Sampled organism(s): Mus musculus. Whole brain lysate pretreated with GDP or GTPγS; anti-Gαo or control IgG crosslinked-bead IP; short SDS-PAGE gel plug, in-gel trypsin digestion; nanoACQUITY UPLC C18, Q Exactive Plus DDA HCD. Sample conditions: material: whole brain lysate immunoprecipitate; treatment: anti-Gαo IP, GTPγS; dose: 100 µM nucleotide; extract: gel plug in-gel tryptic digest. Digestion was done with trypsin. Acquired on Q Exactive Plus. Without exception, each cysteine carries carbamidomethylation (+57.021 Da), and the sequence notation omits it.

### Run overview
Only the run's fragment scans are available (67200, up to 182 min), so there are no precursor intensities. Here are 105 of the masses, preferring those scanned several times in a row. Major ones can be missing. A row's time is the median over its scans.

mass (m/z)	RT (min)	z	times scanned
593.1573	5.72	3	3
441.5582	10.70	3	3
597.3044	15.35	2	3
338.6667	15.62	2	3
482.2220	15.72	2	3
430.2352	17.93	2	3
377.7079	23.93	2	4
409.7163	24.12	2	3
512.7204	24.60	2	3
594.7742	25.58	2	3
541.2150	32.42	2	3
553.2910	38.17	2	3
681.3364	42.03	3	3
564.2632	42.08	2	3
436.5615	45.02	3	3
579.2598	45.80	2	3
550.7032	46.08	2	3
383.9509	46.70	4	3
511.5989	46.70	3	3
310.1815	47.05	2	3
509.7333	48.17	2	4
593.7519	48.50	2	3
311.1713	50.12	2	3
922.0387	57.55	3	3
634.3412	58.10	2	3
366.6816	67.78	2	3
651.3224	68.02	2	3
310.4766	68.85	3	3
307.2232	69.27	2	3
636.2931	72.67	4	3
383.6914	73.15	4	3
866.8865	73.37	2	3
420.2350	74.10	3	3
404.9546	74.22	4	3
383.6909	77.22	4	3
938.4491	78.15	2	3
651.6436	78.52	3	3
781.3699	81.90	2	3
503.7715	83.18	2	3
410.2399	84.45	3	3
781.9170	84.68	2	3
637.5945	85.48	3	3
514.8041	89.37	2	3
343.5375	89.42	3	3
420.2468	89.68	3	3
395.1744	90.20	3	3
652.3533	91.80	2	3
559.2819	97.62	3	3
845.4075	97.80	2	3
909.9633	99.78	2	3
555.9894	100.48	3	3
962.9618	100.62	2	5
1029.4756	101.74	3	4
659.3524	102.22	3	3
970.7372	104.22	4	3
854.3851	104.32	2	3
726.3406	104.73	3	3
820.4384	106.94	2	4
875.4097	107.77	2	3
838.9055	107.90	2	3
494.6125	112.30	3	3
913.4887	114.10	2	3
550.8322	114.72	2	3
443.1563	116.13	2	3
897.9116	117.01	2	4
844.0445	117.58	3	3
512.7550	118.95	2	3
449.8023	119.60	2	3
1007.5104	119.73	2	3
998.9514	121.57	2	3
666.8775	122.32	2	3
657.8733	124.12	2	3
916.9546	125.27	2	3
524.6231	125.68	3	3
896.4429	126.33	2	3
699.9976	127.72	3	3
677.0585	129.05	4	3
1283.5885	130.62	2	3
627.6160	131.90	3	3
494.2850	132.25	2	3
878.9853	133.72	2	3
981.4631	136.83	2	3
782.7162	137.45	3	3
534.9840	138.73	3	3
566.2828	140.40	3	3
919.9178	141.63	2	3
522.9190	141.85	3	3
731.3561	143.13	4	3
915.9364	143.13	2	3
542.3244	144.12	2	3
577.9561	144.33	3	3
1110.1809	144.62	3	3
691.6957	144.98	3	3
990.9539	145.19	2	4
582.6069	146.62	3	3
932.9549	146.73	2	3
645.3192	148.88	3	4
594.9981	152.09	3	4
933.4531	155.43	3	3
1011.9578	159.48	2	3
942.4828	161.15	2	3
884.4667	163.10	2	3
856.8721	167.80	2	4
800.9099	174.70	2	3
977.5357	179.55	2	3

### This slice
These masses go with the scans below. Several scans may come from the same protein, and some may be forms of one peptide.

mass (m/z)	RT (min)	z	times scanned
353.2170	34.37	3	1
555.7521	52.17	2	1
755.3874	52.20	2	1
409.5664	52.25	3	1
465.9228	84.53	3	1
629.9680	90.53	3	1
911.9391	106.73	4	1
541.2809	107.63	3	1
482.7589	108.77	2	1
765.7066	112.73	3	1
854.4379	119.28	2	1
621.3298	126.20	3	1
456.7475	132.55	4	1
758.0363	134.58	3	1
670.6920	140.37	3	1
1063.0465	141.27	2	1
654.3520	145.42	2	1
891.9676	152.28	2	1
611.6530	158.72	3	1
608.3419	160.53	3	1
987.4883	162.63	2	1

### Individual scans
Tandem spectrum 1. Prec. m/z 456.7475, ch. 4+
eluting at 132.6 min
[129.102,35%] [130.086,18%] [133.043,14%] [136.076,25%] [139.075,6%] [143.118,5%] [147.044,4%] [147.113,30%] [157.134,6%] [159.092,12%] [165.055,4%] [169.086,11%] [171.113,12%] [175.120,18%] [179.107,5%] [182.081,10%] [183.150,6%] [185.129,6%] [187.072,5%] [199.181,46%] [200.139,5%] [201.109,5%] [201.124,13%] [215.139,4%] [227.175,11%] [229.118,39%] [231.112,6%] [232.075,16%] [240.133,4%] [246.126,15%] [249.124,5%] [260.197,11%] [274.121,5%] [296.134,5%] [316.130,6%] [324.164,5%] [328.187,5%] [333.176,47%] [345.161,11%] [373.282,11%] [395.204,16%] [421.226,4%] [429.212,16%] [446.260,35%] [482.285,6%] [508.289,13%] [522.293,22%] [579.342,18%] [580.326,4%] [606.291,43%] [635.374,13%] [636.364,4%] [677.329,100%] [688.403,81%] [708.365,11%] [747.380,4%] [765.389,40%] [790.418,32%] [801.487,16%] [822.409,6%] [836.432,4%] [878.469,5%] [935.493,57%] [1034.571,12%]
Candidate sequences:
1. VSHALAEGLGVIACIGEK - 0.99
Interpreted peaks: 129.102: y1-H2O | 130.086: y1-NH3 | 133.043: C(cam) immonium | 143.118: GL-CO internal | 147.113: y1 | 157.134: AL-CO internal | 171.113: GL internal | 185.129: AL internal | 187.072: EG internal | 232.075: AC internal | 246.126: CI-CO internal | 274.121: CI internal | 296.134: SHA internal | 324.164: b3 | 333.176: y3 | 345.161: IAC internal | 395.204: b4 | 446.260: y4 | 508.289: b5 | 606.291: y5 | 677.329: y6 | 708.365: b7 | 747.380: b8-H2O | 765.389: b8 | 790.418: y7 | 878.469: b9 | 935.493: b10 | 1034.571: b11

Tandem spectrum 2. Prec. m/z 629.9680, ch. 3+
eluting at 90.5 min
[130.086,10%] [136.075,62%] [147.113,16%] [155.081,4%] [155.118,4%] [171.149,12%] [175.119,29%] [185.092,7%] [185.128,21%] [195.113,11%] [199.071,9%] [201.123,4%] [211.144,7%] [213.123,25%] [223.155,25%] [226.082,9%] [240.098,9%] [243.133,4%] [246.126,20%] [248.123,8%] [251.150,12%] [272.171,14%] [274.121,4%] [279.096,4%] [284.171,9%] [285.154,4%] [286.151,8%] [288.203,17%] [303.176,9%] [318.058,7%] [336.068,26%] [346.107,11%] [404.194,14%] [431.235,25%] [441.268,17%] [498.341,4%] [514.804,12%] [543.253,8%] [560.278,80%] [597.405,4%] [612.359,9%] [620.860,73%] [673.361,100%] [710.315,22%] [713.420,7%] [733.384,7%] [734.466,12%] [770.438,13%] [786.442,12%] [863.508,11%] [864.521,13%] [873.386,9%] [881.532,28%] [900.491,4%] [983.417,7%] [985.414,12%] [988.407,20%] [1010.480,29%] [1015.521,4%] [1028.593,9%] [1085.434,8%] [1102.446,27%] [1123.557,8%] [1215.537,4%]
Candidate sequences:
1. KMEASYYDNIIEQQR - 0.99
Interpreted peaks: 136.075: Y immonium | 175.119: y1 | 243.133: IE internal | 279.096: YD internal | 286.151: y2-NH3 | 303.176: y2 | 431.235: y3 | 543.253: y4-NH3 | 560.278: y4 | 673.361: y5 | 710.315: b6 | 786.442: y6 | 873.386: b7 | 900.491: y7 | 988.407: b8 | 1015.521: y8 | 1085.434: b9-NH3 | 1102.446: b9 | 1215.537: b10

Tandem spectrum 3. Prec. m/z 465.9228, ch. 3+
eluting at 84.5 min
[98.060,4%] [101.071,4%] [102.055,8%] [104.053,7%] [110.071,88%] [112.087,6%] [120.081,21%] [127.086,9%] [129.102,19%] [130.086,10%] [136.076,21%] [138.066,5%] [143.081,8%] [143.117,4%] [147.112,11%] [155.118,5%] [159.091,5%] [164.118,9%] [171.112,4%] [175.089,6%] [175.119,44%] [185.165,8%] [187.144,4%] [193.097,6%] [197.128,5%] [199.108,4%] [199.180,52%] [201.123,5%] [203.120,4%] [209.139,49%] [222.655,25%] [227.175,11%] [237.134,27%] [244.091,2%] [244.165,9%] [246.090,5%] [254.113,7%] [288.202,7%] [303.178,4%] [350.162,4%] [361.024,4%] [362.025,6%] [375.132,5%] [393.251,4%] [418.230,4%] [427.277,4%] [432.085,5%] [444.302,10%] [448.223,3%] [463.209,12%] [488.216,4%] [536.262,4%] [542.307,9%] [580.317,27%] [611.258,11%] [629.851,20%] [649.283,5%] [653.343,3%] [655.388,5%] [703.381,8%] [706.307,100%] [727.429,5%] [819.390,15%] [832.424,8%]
Candidate sequences:
1. HVMNELIDLRR - 0.99
Interpreted peaks: 102.055: E immonium | 104.053: M immonium | 110.071: H immonium | 112.087: R-NH3 immonium | 175.119: y1 | 199.180: LI-CO internal | 209.139: a2 | 222.655: y3²⁺ | 227.175: LI internal | 237.134: b2 | 244.091: NE internal | 246.090: MN internal | 350.162: b3-H2O | 375.132: MNE internal | 393.251: y6²⁺ | 427.277: y3-NH3 | 444.302: y3 | 488.216: MNEL internal | 542.307: y4-NH3 | 580.317: y9²⁺ | 611.258: b5 | 629.851: y10²⁺ | 655.388: y5-NH3

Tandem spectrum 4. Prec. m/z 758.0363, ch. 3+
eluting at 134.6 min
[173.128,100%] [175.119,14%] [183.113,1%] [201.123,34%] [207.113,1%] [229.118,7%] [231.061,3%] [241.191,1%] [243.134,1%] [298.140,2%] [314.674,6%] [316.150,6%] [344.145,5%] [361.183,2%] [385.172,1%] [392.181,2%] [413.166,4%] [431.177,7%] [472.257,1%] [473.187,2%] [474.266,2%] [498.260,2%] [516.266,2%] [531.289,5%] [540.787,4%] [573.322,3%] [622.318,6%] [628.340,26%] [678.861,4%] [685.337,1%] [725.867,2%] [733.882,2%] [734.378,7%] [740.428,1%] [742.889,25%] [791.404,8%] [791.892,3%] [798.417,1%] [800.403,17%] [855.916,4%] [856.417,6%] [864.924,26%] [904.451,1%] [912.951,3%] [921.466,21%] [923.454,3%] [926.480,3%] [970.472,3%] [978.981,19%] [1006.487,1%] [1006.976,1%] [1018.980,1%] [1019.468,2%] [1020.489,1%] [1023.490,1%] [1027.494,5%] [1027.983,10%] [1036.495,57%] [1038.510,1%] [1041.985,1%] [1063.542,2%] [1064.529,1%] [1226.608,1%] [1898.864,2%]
Candidate sequences:
1. SIDDLEDQLYHQLEQNRR - 0.99
Interpreted peaks: 173.128: a2 | 175.119: y1 | 183.113: b2-H2O | 201.123: b2 | 229.118: ID internal | 231.061: DD internal | 243.134: LE internal | 298.140: b3-H2O | 316.150: b3 | 344.145: IDD internal | 413.166: b4-H2O | 431.177: b4 | 472.257: y7²⁺ | 473.187: DDLE internal | 540.787: y8²⁺ | 573.322: y4 | 622.318: y9²⁺ | 678.861: y10²⁺ | 685.337: y5-NH3 | 733.882: y11-H2O²⁺ | 734.378: y11-NH3²⁺ | 742.889: y11²⁺ | 791.404: y12-H2O²⁺ | 791.892: y12-NH3²⁺ | 798.417: y6-NH3 | 800.403: y12²⁺ | 855.916: y13-H2O²⁺ | 856.417: y13-NH3²⁺ | 864.924: y13²⁺ | 912.951: y14-NH3²⁺ | 921.466: y14²⁺ | 926.480: y7-NH3 | 970.472: y15-NH3²⁺ | 978.981: y15²⁺ | 1027.494: y16-H2O²⁺ | 1027.983: y16-NH3²⁺ | 1036.495: y16²⁺ | 1063.542: y8-NH3 | 1226.608: y9-NH3

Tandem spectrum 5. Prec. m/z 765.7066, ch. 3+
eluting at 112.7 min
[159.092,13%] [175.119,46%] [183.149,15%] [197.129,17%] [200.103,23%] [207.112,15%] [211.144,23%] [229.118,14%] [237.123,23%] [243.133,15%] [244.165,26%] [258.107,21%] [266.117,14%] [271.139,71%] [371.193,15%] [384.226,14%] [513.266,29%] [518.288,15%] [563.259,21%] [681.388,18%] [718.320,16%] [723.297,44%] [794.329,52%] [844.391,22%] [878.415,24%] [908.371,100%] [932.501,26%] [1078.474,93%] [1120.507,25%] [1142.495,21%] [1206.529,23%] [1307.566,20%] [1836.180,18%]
Candidate sequences:
1. AAQLEPITYTQGLNACEQMR picked at isotope +1 - 0.99
Interpreted peaks: 175.119: y1 | 183.149: PI-CO internal | 200.103: AQ internal | 211.144: PI internal | 243.133: LE internal | 258.107: EQ internal | 271.139: b3 | 371.193: QLE internal | 384.226: b4 | 513.266: b5 | 563.259: y4 | 723.297: y5 | 794.329: y6 | 908.371: y7 | 1078.474: y9 | 1206.529: y10 | 1307.566: y11

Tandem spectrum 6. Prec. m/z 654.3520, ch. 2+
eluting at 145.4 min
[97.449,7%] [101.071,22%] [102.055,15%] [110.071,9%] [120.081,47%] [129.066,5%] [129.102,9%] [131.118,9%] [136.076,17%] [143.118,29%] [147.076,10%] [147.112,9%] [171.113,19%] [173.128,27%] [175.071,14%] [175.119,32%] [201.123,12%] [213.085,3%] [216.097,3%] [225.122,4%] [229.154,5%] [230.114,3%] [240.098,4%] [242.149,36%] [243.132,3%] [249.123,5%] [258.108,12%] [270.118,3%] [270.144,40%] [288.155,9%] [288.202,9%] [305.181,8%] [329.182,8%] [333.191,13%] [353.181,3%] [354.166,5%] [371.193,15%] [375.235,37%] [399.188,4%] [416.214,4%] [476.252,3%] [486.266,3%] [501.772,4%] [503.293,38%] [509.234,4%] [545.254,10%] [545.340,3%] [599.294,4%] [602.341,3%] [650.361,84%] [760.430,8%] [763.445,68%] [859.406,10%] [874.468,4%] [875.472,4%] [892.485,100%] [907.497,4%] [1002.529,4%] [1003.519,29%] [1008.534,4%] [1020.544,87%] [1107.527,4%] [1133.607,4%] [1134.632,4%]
Candidate sequences:
1. SSIQELFQSIR - 0.99
Interpreted peaks: 101.071: Q immonium | 102.055: E immonium | 120.081: F immonium | 147.076: a2 | 173.128: SI-CO internal | 175.071: b2 | 175.119: y1 | 201.123: SI internal | 216.097: QS internal | 225.122: EL-H2O internal | 230.114: QE-CO internal | 240.098: QE-H2O internal | 242.149: IQ internal | 243.132: EL internal | 258.108: QE internal | 270.144: b3-H2O | 288.155: b3 | 288.202: y2 | 329.182: SIQ internal | 353.181: IQE-H2O internal | 371.193: IQE internal | 375.235: y3 | 399.188: b4-NH3 | 416.214: b4 | 476.252: LFQS internal | 486.266: y4-NH3 | 501.772: y8-H2O²⁺ | 503.293: y4 | 545.254: b5 | 650.361: y5 | 763.445: y6 | 874.468: y7-H2O | 875.472: y7-H2O+i | 892.485: y7 | 1002.529: y8-H2O | 1003.519: y8-NH3 | 1020.544: y8

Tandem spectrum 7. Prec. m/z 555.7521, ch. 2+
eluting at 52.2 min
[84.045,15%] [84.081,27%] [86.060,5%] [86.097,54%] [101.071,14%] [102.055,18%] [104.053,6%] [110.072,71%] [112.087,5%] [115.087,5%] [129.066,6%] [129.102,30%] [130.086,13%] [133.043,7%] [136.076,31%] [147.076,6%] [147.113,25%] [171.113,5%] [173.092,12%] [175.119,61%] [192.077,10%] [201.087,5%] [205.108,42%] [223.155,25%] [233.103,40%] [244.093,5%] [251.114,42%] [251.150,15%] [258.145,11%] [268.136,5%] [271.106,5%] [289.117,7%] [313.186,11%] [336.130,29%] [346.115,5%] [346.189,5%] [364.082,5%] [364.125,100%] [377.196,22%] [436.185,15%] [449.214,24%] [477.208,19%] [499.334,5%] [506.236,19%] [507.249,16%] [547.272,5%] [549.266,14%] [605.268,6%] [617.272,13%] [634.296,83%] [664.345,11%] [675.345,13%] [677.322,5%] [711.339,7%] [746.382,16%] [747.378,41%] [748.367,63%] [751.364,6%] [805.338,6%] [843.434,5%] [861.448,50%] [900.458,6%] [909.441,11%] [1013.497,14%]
Candidate sequences:
1. (-17.03)-QDHIQEAMR - 0.99
Interpreted peaks: 84.045: a1 | 86.097: L/I immonium | 101.071: Q immonium | 102.055: E immonium | 104.053: M immonium | 110.072: H immonium | 112.087: R-NH3 immonium | 173.092: EA-CO internal | 175.119: y1 | 201.087: EA internal | 223.155: HI-CO internal | 251.150: HI internal | 336.130: a3 | 346.115: b3-H2O | 364.125: b3 | 377.196: y3 | 449.214: a4 | 477.208: b4 | 506.236: y4 | 605.268: b5 | 617.272: y5-NH3 | 634.296: y5 | 747.378: y6 | 805.338: b7

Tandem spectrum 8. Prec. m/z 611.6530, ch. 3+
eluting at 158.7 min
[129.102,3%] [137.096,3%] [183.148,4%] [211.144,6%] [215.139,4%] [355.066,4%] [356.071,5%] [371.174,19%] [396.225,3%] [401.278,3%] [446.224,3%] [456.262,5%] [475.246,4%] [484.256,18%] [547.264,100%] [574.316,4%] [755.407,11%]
Candidate sequences:
1. IPNAPYVLEDFVDNVK - 0.90
Interpreted peaks: 129.102: y1-H2O | 183.148: a2 | 211.144: b2 | 396.225: b4 | 475.246: y4 | 574.316: y5 | 755.407: b7

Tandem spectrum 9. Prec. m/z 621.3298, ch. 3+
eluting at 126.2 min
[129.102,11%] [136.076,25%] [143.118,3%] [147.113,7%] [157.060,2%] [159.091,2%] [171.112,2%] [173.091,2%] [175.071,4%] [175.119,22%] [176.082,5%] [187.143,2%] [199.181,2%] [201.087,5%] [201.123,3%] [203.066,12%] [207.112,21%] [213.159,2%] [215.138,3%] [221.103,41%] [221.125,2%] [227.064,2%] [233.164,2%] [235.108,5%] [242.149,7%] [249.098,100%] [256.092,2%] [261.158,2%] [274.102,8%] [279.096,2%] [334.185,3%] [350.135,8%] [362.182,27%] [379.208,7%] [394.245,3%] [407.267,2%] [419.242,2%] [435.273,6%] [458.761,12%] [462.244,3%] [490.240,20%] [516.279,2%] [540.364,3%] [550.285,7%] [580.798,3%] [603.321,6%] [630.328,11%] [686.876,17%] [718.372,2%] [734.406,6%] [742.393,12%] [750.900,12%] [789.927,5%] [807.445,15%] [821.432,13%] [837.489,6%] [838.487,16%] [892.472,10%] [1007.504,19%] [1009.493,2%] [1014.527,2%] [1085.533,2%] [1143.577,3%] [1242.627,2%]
Candidate sequences:
1. (-17.03)-QHLQLVEDETELLRR - 0.99
Interpreted peaks: 175.119: y1 | 213.159: LV internal | 221.103: a2 | 242.149: LQ internal | 249.098: b2 | 334.185: a3 | 362.182: b3 | 379.208: HLQ internal | 394.245: y6²⁺ | 458.761: y7²⁺ | 462.244: a4 | 490.240: b4 | 516.279: y8²⁺ | 540.364: y4-NH3 | 580.798: y9²⁺ | 603.321: b5 | 630.328: y10²⁺ | 686.876: y11²⁺ | 742.393: y12-NH3²⁺ | 750.900: y12²⁺ | 807.445: y13²⁺ | 1014.527: y8-NH3 | 1143.577: y9-NH3 | 1242.627: y10-NH3

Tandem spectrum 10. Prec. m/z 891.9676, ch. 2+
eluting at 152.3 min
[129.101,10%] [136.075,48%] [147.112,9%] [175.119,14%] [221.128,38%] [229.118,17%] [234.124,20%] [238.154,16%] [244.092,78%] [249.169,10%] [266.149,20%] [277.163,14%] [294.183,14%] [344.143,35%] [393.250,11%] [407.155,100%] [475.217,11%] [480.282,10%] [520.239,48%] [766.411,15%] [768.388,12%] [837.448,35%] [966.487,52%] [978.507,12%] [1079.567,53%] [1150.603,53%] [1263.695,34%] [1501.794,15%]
Candidate sequences:
1. NEYLLALEATNASVFK - 0.99
Interpreted peaks: 129.101: y1-H2O | 136.075: Y immonium | 147.112: y1 | 244.092: b2 | 294.183: y2 | 393.250: y3 | 407.155: b3 | 480.282: y4 | 520.239: b4 | 766.411: y7 | 837.448: y8 | 966.487: y9 | 1079.567: y10 | 1150.603: y11 | 1263.695: y12

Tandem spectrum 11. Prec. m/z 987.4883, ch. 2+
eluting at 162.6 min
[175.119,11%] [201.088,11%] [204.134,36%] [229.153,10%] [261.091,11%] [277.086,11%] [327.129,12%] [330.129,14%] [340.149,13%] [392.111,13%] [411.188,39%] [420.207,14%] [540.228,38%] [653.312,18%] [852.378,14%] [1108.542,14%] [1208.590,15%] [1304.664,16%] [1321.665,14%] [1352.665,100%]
Candidate sequences:
1. (-17.03)-QVEAELIDKLDSMVSEGK - 0.90
Interpreted peaks: 201.088: EA internal | 204.134: y2 | 330.129: EAE internal | 340.149: b3 | 411.188: b4 | 420.207: y4 | 540.228: b5 | 653.312: b6 | 852.378: y8 | 1208.590: y11 | 1321.665: y12

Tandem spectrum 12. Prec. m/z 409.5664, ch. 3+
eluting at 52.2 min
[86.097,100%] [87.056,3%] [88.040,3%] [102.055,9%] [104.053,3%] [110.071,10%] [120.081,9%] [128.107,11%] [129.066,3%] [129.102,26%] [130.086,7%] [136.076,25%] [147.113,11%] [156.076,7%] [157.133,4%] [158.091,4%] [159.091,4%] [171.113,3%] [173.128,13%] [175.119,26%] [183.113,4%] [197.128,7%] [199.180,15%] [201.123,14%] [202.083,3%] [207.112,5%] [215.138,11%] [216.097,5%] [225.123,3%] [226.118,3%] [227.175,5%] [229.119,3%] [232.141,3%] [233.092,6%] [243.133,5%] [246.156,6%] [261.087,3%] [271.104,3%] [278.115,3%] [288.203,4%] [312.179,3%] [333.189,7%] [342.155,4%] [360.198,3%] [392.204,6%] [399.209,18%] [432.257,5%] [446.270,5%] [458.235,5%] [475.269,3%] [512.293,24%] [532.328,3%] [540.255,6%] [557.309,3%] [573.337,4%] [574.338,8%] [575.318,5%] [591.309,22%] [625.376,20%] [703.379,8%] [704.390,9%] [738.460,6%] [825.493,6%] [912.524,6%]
Candidate sequences:
1. VTNSSIIISHR - 0.99
Interpreted peaks: 86.097: L/I immonium | 87.056: N immonium | 110.071: H immonium | 158.091: y1-NH3 | 173.128: a2 | 175.119: y1 | 183.113: b2-H2O | 199.180: II-CO internal | 201.123: b2 | 202.083: NS internal | 216.097: TN internal | 227.175: II internal | 312.179: y2 | 399.209: y3 | 512.293: y4 | 625.376: y5 | 738.460: y6 | 825.493: y7 | 912.524: y8

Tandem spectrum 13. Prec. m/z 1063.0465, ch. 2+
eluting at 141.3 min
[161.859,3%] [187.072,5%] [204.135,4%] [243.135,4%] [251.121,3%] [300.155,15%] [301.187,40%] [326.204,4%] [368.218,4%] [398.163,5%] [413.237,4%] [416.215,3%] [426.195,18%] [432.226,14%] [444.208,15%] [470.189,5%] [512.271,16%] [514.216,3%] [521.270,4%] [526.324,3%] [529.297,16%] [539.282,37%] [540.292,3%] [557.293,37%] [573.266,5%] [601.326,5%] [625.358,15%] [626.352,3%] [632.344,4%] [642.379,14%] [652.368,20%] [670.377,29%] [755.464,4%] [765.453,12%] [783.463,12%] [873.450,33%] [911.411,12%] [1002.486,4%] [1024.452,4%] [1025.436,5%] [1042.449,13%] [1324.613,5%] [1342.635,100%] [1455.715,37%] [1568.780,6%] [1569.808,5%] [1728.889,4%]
Candidate sequences:
1. SGLGELILPENEPGSSIMPGK - 0.99
Interpreted peaks: 187.072: GE internal | 204.135: y2 | 243.135: EL internal | 300.155: LGE internal | 301.187: y3 | 413.237: LGEL internal | 416.215: a5 | 426.195: b5-H2O | 432.226: y4 | 444.208: b5 | 470.189: PENE internal | 529.297: a6 | 539.282: b6-H2O | 557.293: b6 | 573.266: PGSSIM internal | 632.344: y6 | 642.379: a7 | 652.368: b7-H2O | 670.377: b7 | 755.464: a8 | 765.453: b8-H2O | 783.463: b8 | 873.450: y9 | 1002.486: y10 | 1324.613: y13-H2O | 1342.635: y13 | 1455.715: y14

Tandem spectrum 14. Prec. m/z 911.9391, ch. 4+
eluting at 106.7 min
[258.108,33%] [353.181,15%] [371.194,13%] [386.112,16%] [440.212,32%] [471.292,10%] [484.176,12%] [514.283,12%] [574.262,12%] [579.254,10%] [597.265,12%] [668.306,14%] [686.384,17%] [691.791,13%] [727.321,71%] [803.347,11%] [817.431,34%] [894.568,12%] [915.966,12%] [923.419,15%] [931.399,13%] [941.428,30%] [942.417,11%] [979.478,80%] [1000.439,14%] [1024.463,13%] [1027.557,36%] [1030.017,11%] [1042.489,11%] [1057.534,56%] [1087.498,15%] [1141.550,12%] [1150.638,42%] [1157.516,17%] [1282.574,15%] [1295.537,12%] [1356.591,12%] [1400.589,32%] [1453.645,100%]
Candidate sequences:
1. SDSHGLGSSLTDSSSLGVGASCRPSSQPIMSQNLPK - 0.90
Interpreted peaks: 471.292: y4 | 484.176: b5 | 514.283: y9²⁺ | 579.254: b12²⁺ | 597.265: b6 | 686.384: y6 | 817.431: y7 | 923.419: b10-H2O | 941.428: b10 | 979.478: y18²⁺ | 1024.463: b11-H2O | 1027.557: y9 | 1042.489: b11 | 1057.534: y20²⁺ | 1157.516: b12 | 1400.589: b15-H2O

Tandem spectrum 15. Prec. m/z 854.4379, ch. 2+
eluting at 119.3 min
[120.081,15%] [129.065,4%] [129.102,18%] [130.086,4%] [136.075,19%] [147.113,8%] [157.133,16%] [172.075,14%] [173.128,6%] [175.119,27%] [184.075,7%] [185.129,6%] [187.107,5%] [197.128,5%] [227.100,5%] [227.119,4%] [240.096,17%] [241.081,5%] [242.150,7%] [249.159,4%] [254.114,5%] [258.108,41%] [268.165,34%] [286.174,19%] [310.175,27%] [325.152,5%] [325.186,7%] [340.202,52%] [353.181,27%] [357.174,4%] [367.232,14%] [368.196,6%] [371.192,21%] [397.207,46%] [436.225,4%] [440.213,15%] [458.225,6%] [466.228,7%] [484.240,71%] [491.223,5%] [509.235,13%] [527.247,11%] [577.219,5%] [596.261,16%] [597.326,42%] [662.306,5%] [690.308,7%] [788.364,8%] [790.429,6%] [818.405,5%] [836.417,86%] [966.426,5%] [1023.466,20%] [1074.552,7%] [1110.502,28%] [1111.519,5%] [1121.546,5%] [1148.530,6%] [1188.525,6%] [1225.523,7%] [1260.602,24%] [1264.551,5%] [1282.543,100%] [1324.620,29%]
Candidate sequences: not identified

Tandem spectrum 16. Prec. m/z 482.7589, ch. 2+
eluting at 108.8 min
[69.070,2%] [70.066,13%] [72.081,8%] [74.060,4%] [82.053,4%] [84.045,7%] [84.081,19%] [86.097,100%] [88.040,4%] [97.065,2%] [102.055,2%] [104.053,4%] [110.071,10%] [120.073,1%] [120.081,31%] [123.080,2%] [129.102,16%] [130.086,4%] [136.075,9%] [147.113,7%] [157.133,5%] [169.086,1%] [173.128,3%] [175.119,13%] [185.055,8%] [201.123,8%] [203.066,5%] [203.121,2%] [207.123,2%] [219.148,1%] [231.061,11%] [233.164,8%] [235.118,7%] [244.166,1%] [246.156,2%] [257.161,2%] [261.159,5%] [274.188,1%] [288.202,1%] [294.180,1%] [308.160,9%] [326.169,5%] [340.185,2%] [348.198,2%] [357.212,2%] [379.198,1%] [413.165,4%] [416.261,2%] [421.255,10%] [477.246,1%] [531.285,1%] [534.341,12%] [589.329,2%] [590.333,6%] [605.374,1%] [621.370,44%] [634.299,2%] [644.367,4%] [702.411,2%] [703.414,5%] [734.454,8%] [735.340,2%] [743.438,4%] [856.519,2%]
Candidate sequences:
1. DDISIFVR - 0.99
Interpreted peaks: 72.081: V immonium | 86.097: L/I immonium | 88.040: a1 | 120.081: F immonium | 173.128: IS-CO internal | 175.119: y1 | 201.123: IS internal | 203.066: a2 | 231.061: b2 | 233.164: IF-CO internal | 257.161: y2-NH3 | 261.159: IF internal | 274.188: y2 | 413.165: b4-H2O | 421.255: y3 | 534.341: y4 | 621.370: y5 | 734.454: y6

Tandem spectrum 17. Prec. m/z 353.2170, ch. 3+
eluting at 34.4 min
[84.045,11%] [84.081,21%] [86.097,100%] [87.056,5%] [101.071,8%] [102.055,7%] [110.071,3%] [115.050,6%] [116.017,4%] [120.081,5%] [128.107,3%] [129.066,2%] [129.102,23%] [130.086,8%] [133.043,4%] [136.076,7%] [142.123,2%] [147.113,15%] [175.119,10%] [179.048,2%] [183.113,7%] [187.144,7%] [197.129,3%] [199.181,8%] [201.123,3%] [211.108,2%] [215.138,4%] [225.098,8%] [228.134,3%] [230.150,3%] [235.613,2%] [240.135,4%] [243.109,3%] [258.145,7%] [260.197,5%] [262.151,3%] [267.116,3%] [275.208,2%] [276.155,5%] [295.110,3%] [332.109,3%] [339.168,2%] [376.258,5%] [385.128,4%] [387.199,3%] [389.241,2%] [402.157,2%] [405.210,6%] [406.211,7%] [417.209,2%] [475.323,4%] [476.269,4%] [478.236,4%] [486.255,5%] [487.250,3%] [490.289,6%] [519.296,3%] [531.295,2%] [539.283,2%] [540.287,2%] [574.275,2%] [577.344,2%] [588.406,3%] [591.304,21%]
Candidate sequences:
1. GGQVQIVTKK - 0.99
Interpreted peaks: 84.045: Q-NH3 immonium | 84.081: K-NH3 immonium | 86.097: L/I immonium | 87.056: a2 | 101.071: Q immonium | 115.050: b2 | 129.102: y1-H2O | 130.086: y1-NH3 | 147.113: y1 | 225.098: b3-H2O | 243.109: b3 | 275.208: y2 | 376.258: y3 | 475.323: y4 | 588.406: y5

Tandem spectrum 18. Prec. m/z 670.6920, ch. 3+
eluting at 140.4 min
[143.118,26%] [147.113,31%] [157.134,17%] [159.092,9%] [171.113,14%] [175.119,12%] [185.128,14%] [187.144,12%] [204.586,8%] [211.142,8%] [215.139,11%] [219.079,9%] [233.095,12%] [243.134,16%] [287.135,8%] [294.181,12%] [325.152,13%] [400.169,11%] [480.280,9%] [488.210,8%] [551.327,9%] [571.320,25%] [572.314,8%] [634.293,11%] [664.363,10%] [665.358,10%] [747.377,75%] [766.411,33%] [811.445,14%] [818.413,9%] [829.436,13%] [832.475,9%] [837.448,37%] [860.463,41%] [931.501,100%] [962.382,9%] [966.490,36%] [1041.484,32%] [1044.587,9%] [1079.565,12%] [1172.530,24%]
Relative to scan 10, the neutral mass is about 227.13 Da heavier. Recurring here: that scan's y1, y2, y4, y7, y8, y9 and y10. Moved by the same mass: scan 10's b3 to 634.293 (b5 here), b4 to 747.377 (b6 here).
Candidate sequences:
1. ARNEYLLALEATNASVFK - 0.99
Interpreted peaks: 147.113: y1 | 157.134: LA-CO internal | 185.128: LA internal | 215.139: LE-CO internal | 243.134: LE internal | 287.135: ATN internal | 294.181: y2 | 480.280: y4 | 551.327: y5 | 634.293: b5 | 664.363: b12-H2O²⁺ | 665.358: y6 | 747.377: b6 | 766.411: y7 | 837.448: y8 | 860.463: b7 | 931.501: b8 | 966.490: y9 | 1044.587: b9 | 1079.565: y10

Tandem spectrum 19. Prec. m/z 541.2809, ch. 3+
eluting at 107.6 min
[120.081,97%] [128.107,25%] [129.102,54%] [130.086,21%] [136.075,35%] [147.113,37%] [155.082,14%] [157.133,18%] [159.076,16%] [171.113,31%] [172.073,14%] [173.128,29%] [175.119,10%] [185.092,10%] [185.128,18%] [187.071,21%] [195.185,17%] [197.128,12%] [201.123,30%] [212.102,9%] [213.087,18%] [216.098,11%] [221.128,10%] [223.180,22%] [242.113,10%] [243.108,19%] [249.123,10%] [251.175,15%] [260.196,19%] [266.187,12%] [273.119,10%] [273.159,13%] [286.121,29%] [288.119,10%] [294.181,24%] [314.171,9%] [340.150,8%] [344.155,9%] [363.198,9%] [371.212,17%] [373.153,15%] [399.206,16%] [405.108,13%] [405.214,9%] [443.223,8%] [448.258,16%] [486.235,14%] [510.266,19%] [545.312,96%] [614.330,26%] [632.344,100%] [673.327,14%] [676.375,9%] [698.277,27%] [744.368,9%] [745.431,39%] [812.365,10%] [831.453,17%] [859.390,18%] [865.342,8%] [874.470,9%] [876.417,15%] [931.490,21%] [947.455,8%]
Candidate sequences:
1. VTNGAFTGEISPGMIK - 0.99
Interpreted peaks: 120.081: F immonium | 129.102: y1-H2O | 130.086: y1-NH3 | 147.113: y1 | 155.082: PG internal | 159.076: TG internal | 172.073: NG internal | 173.128: a2 | 185.092: SP internal | 187.071: GE internal | 201.123: b2 | 216.098: TN internal | 221.128: FT-CO internal | 242.113: SPG internal | 243.108: NGA internal | 249.123: FT internal | 260.196: y2 | 273.119: TNG internal | 273.159: y5²⁺ | 286.121: PGM internal | 288.119: TGE internal | 344.155: TNGA internal | 373.153: SPGM internal | 399.206: PGMI internal | 443.223: b5 | 448.258: y4 | 545.312: y5 | 614.330: y6-H2O | 632.344: y6 | 673.327: b7-H2O | 745.431: y7 | 859.390: b9-H2O | 874.470: y8 | 931.490: y9

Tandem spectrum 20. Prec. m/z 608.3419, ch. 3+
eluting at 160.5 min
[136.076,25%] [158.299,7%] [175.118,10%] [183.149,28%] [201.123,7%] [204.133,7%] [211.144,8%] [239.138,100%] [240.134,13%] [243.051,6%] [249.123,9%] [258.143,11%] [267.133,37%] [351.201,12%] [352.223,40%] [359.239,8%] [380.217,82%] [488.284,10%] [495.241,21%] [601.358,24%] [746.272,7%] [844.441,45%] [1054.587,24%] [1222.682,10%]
Candidate sequences:
1. LSGIMVPAPIQDLEALR - 0.99
Interpreted peaks: 175.118: y1 | 201.123: b2 | 240.134: b3-H2O | 258.143: b3 | 359.239: y3 | 488.284: y4 | 601.358: y5 | 844.441: y7 | 1054.587: y9 | 1222.682: y11

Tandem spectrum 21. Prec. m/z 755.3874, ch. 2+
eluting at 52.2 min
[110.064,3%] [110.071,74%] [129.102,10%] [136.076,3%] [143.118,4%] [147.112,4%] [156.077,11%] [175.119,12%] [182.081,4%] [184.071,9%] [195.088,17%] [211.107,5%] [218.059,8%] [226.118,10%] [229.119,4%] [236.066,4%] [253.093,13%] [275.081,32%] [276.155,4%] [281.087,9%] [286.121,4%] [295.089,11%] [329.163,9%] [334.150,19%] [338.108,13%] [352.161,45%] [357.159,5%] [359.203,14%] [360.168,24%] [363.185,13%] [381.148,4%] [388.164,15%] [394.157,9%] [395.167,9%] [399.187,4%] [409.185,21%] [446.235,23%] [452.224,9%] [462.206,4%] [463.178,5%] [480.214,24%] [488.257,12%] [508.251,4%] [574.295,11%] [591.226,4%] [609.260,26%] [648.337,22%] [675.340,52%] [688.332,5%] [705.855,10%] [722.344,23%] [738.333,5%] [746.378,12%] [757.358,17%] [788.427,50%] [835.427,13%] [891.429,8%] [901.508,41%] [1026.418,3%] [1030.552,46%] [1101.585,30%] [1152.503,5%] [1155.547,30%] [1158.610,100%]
Candidate sequences:
1. VDHGAEIITQSPSR - 0.99
Interpreted peaks: 110.071: H immonium | 175.119: y1 | 195.088: HG internal | 253.093: DH internal | 334.150: b3-H2O | 352.161: b3 | 359.203: y3 | 381.148: DHGA internal | 395.167: HGAE internal | 409.185: b4 | 446.235: y4 | 452.224: a5 | 462.206: b5-H2O | 480.214: b5 | 574.295: y5 | 609.260: b6 | 648.337: y12²⁺ | 675.340: y6 | 705.855: y13²⁺ | 722.344: b7 | 746.378: parent-H2O²⁺ | 788.427: y7 | 835.427: b8 | 901.508: y8 | 1030.552: y9 | 1101.585: y10 | 1158.610: y11

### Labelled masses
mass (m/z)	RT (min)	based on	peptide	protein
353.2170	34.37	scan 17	GGQVQIVTKK	Map2
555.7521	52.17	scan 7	(-17.03)-QDHIQEAMR	Dock3
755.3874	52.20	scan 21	VDHGAEIITQSPSR	Map2
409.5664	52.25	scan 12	VTNSSIIISHR	Fbxo6
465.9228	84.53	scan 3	HVMNELIDLRR	Dock3
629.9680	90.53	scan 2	KMEASYYDNIIEQQR	Dock3
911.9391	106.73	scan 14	SDSHGLGSSLTDSSSLGVGASCRPSSQPIMSQNLPK	Srgap2
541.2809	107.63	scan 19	VTNGAFTGEISPGMIK	Tpi1
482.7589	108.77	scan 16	DDISIFVR	Atxn10
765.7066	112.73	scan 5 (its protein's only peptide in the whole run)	AAQLEPITYTQGLNACEQMR picked at isotope +1	Rhof (rests on one peptide)
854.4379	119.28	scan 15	unlabelled	-
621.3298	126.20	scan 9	(-17.03)-QHLQLVEDETELLRR	Mtcl3
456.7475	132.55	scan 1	VSHALAEGLGVIACIGEK	Tpi1
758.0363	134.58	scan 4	SIDDLEDQLYHQLEQNRR	Tpm1
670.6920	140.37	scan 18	ARNEYLLALEATNASVFK	Srgap2
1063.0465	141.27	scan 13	SGLGELILPENEPGSSIMPGK	Fh
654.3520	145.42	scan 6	SSIQELFQSIR	Dock3
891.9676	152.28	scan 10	NEYLLALEATNASVFK	Srgap2
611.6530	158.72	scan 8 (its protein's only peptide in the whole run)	IPNAPYVLEDFVDNVK	Ap4b1 (rests on one peptide)
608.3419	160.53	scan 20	LSGIMVPAPIQDLEALR	Atxn10
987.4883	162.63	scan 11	(-17.03)-QVEAELIDKLDSMVSEGK	Dock3

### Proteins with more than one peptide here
- Scans 1 and 19: 2 peptides of Triosephosphate isomerase (Tpi1, P17751). These scans cover residues 70-85 and 114-131 of its 249 residues.
- Scans 2, 3, 6, 7 and 11: 5 peptides of Dedicator of cytokinesis protein 3 (Dock3, Q8CIQ7). These scans cover residues 117-127, 719-727, 757-767, 1131-1148 and 1332-1346 of its 2027 residues.
- Scans 10, 14 and 18: 3 peptides of SLIT-ROBO Rho GTPase-activating protein 2 (Srgap2, Q91Z67). These scans cover residues 249-266 and 852-887 of its 1071 residues.
- Scans 16 and 20: 2 peptides of Ataxin-10 (Atxn10, P28658). These scans cover residues 11-27 and 263-270 of its 475 residues.
- Scans 17 and 21: 2 peptides of Microtubule-associated protein 2 (Map2, P20357). These scans cover residues 1690-1699 and 1773-1786 of its 1828 residues.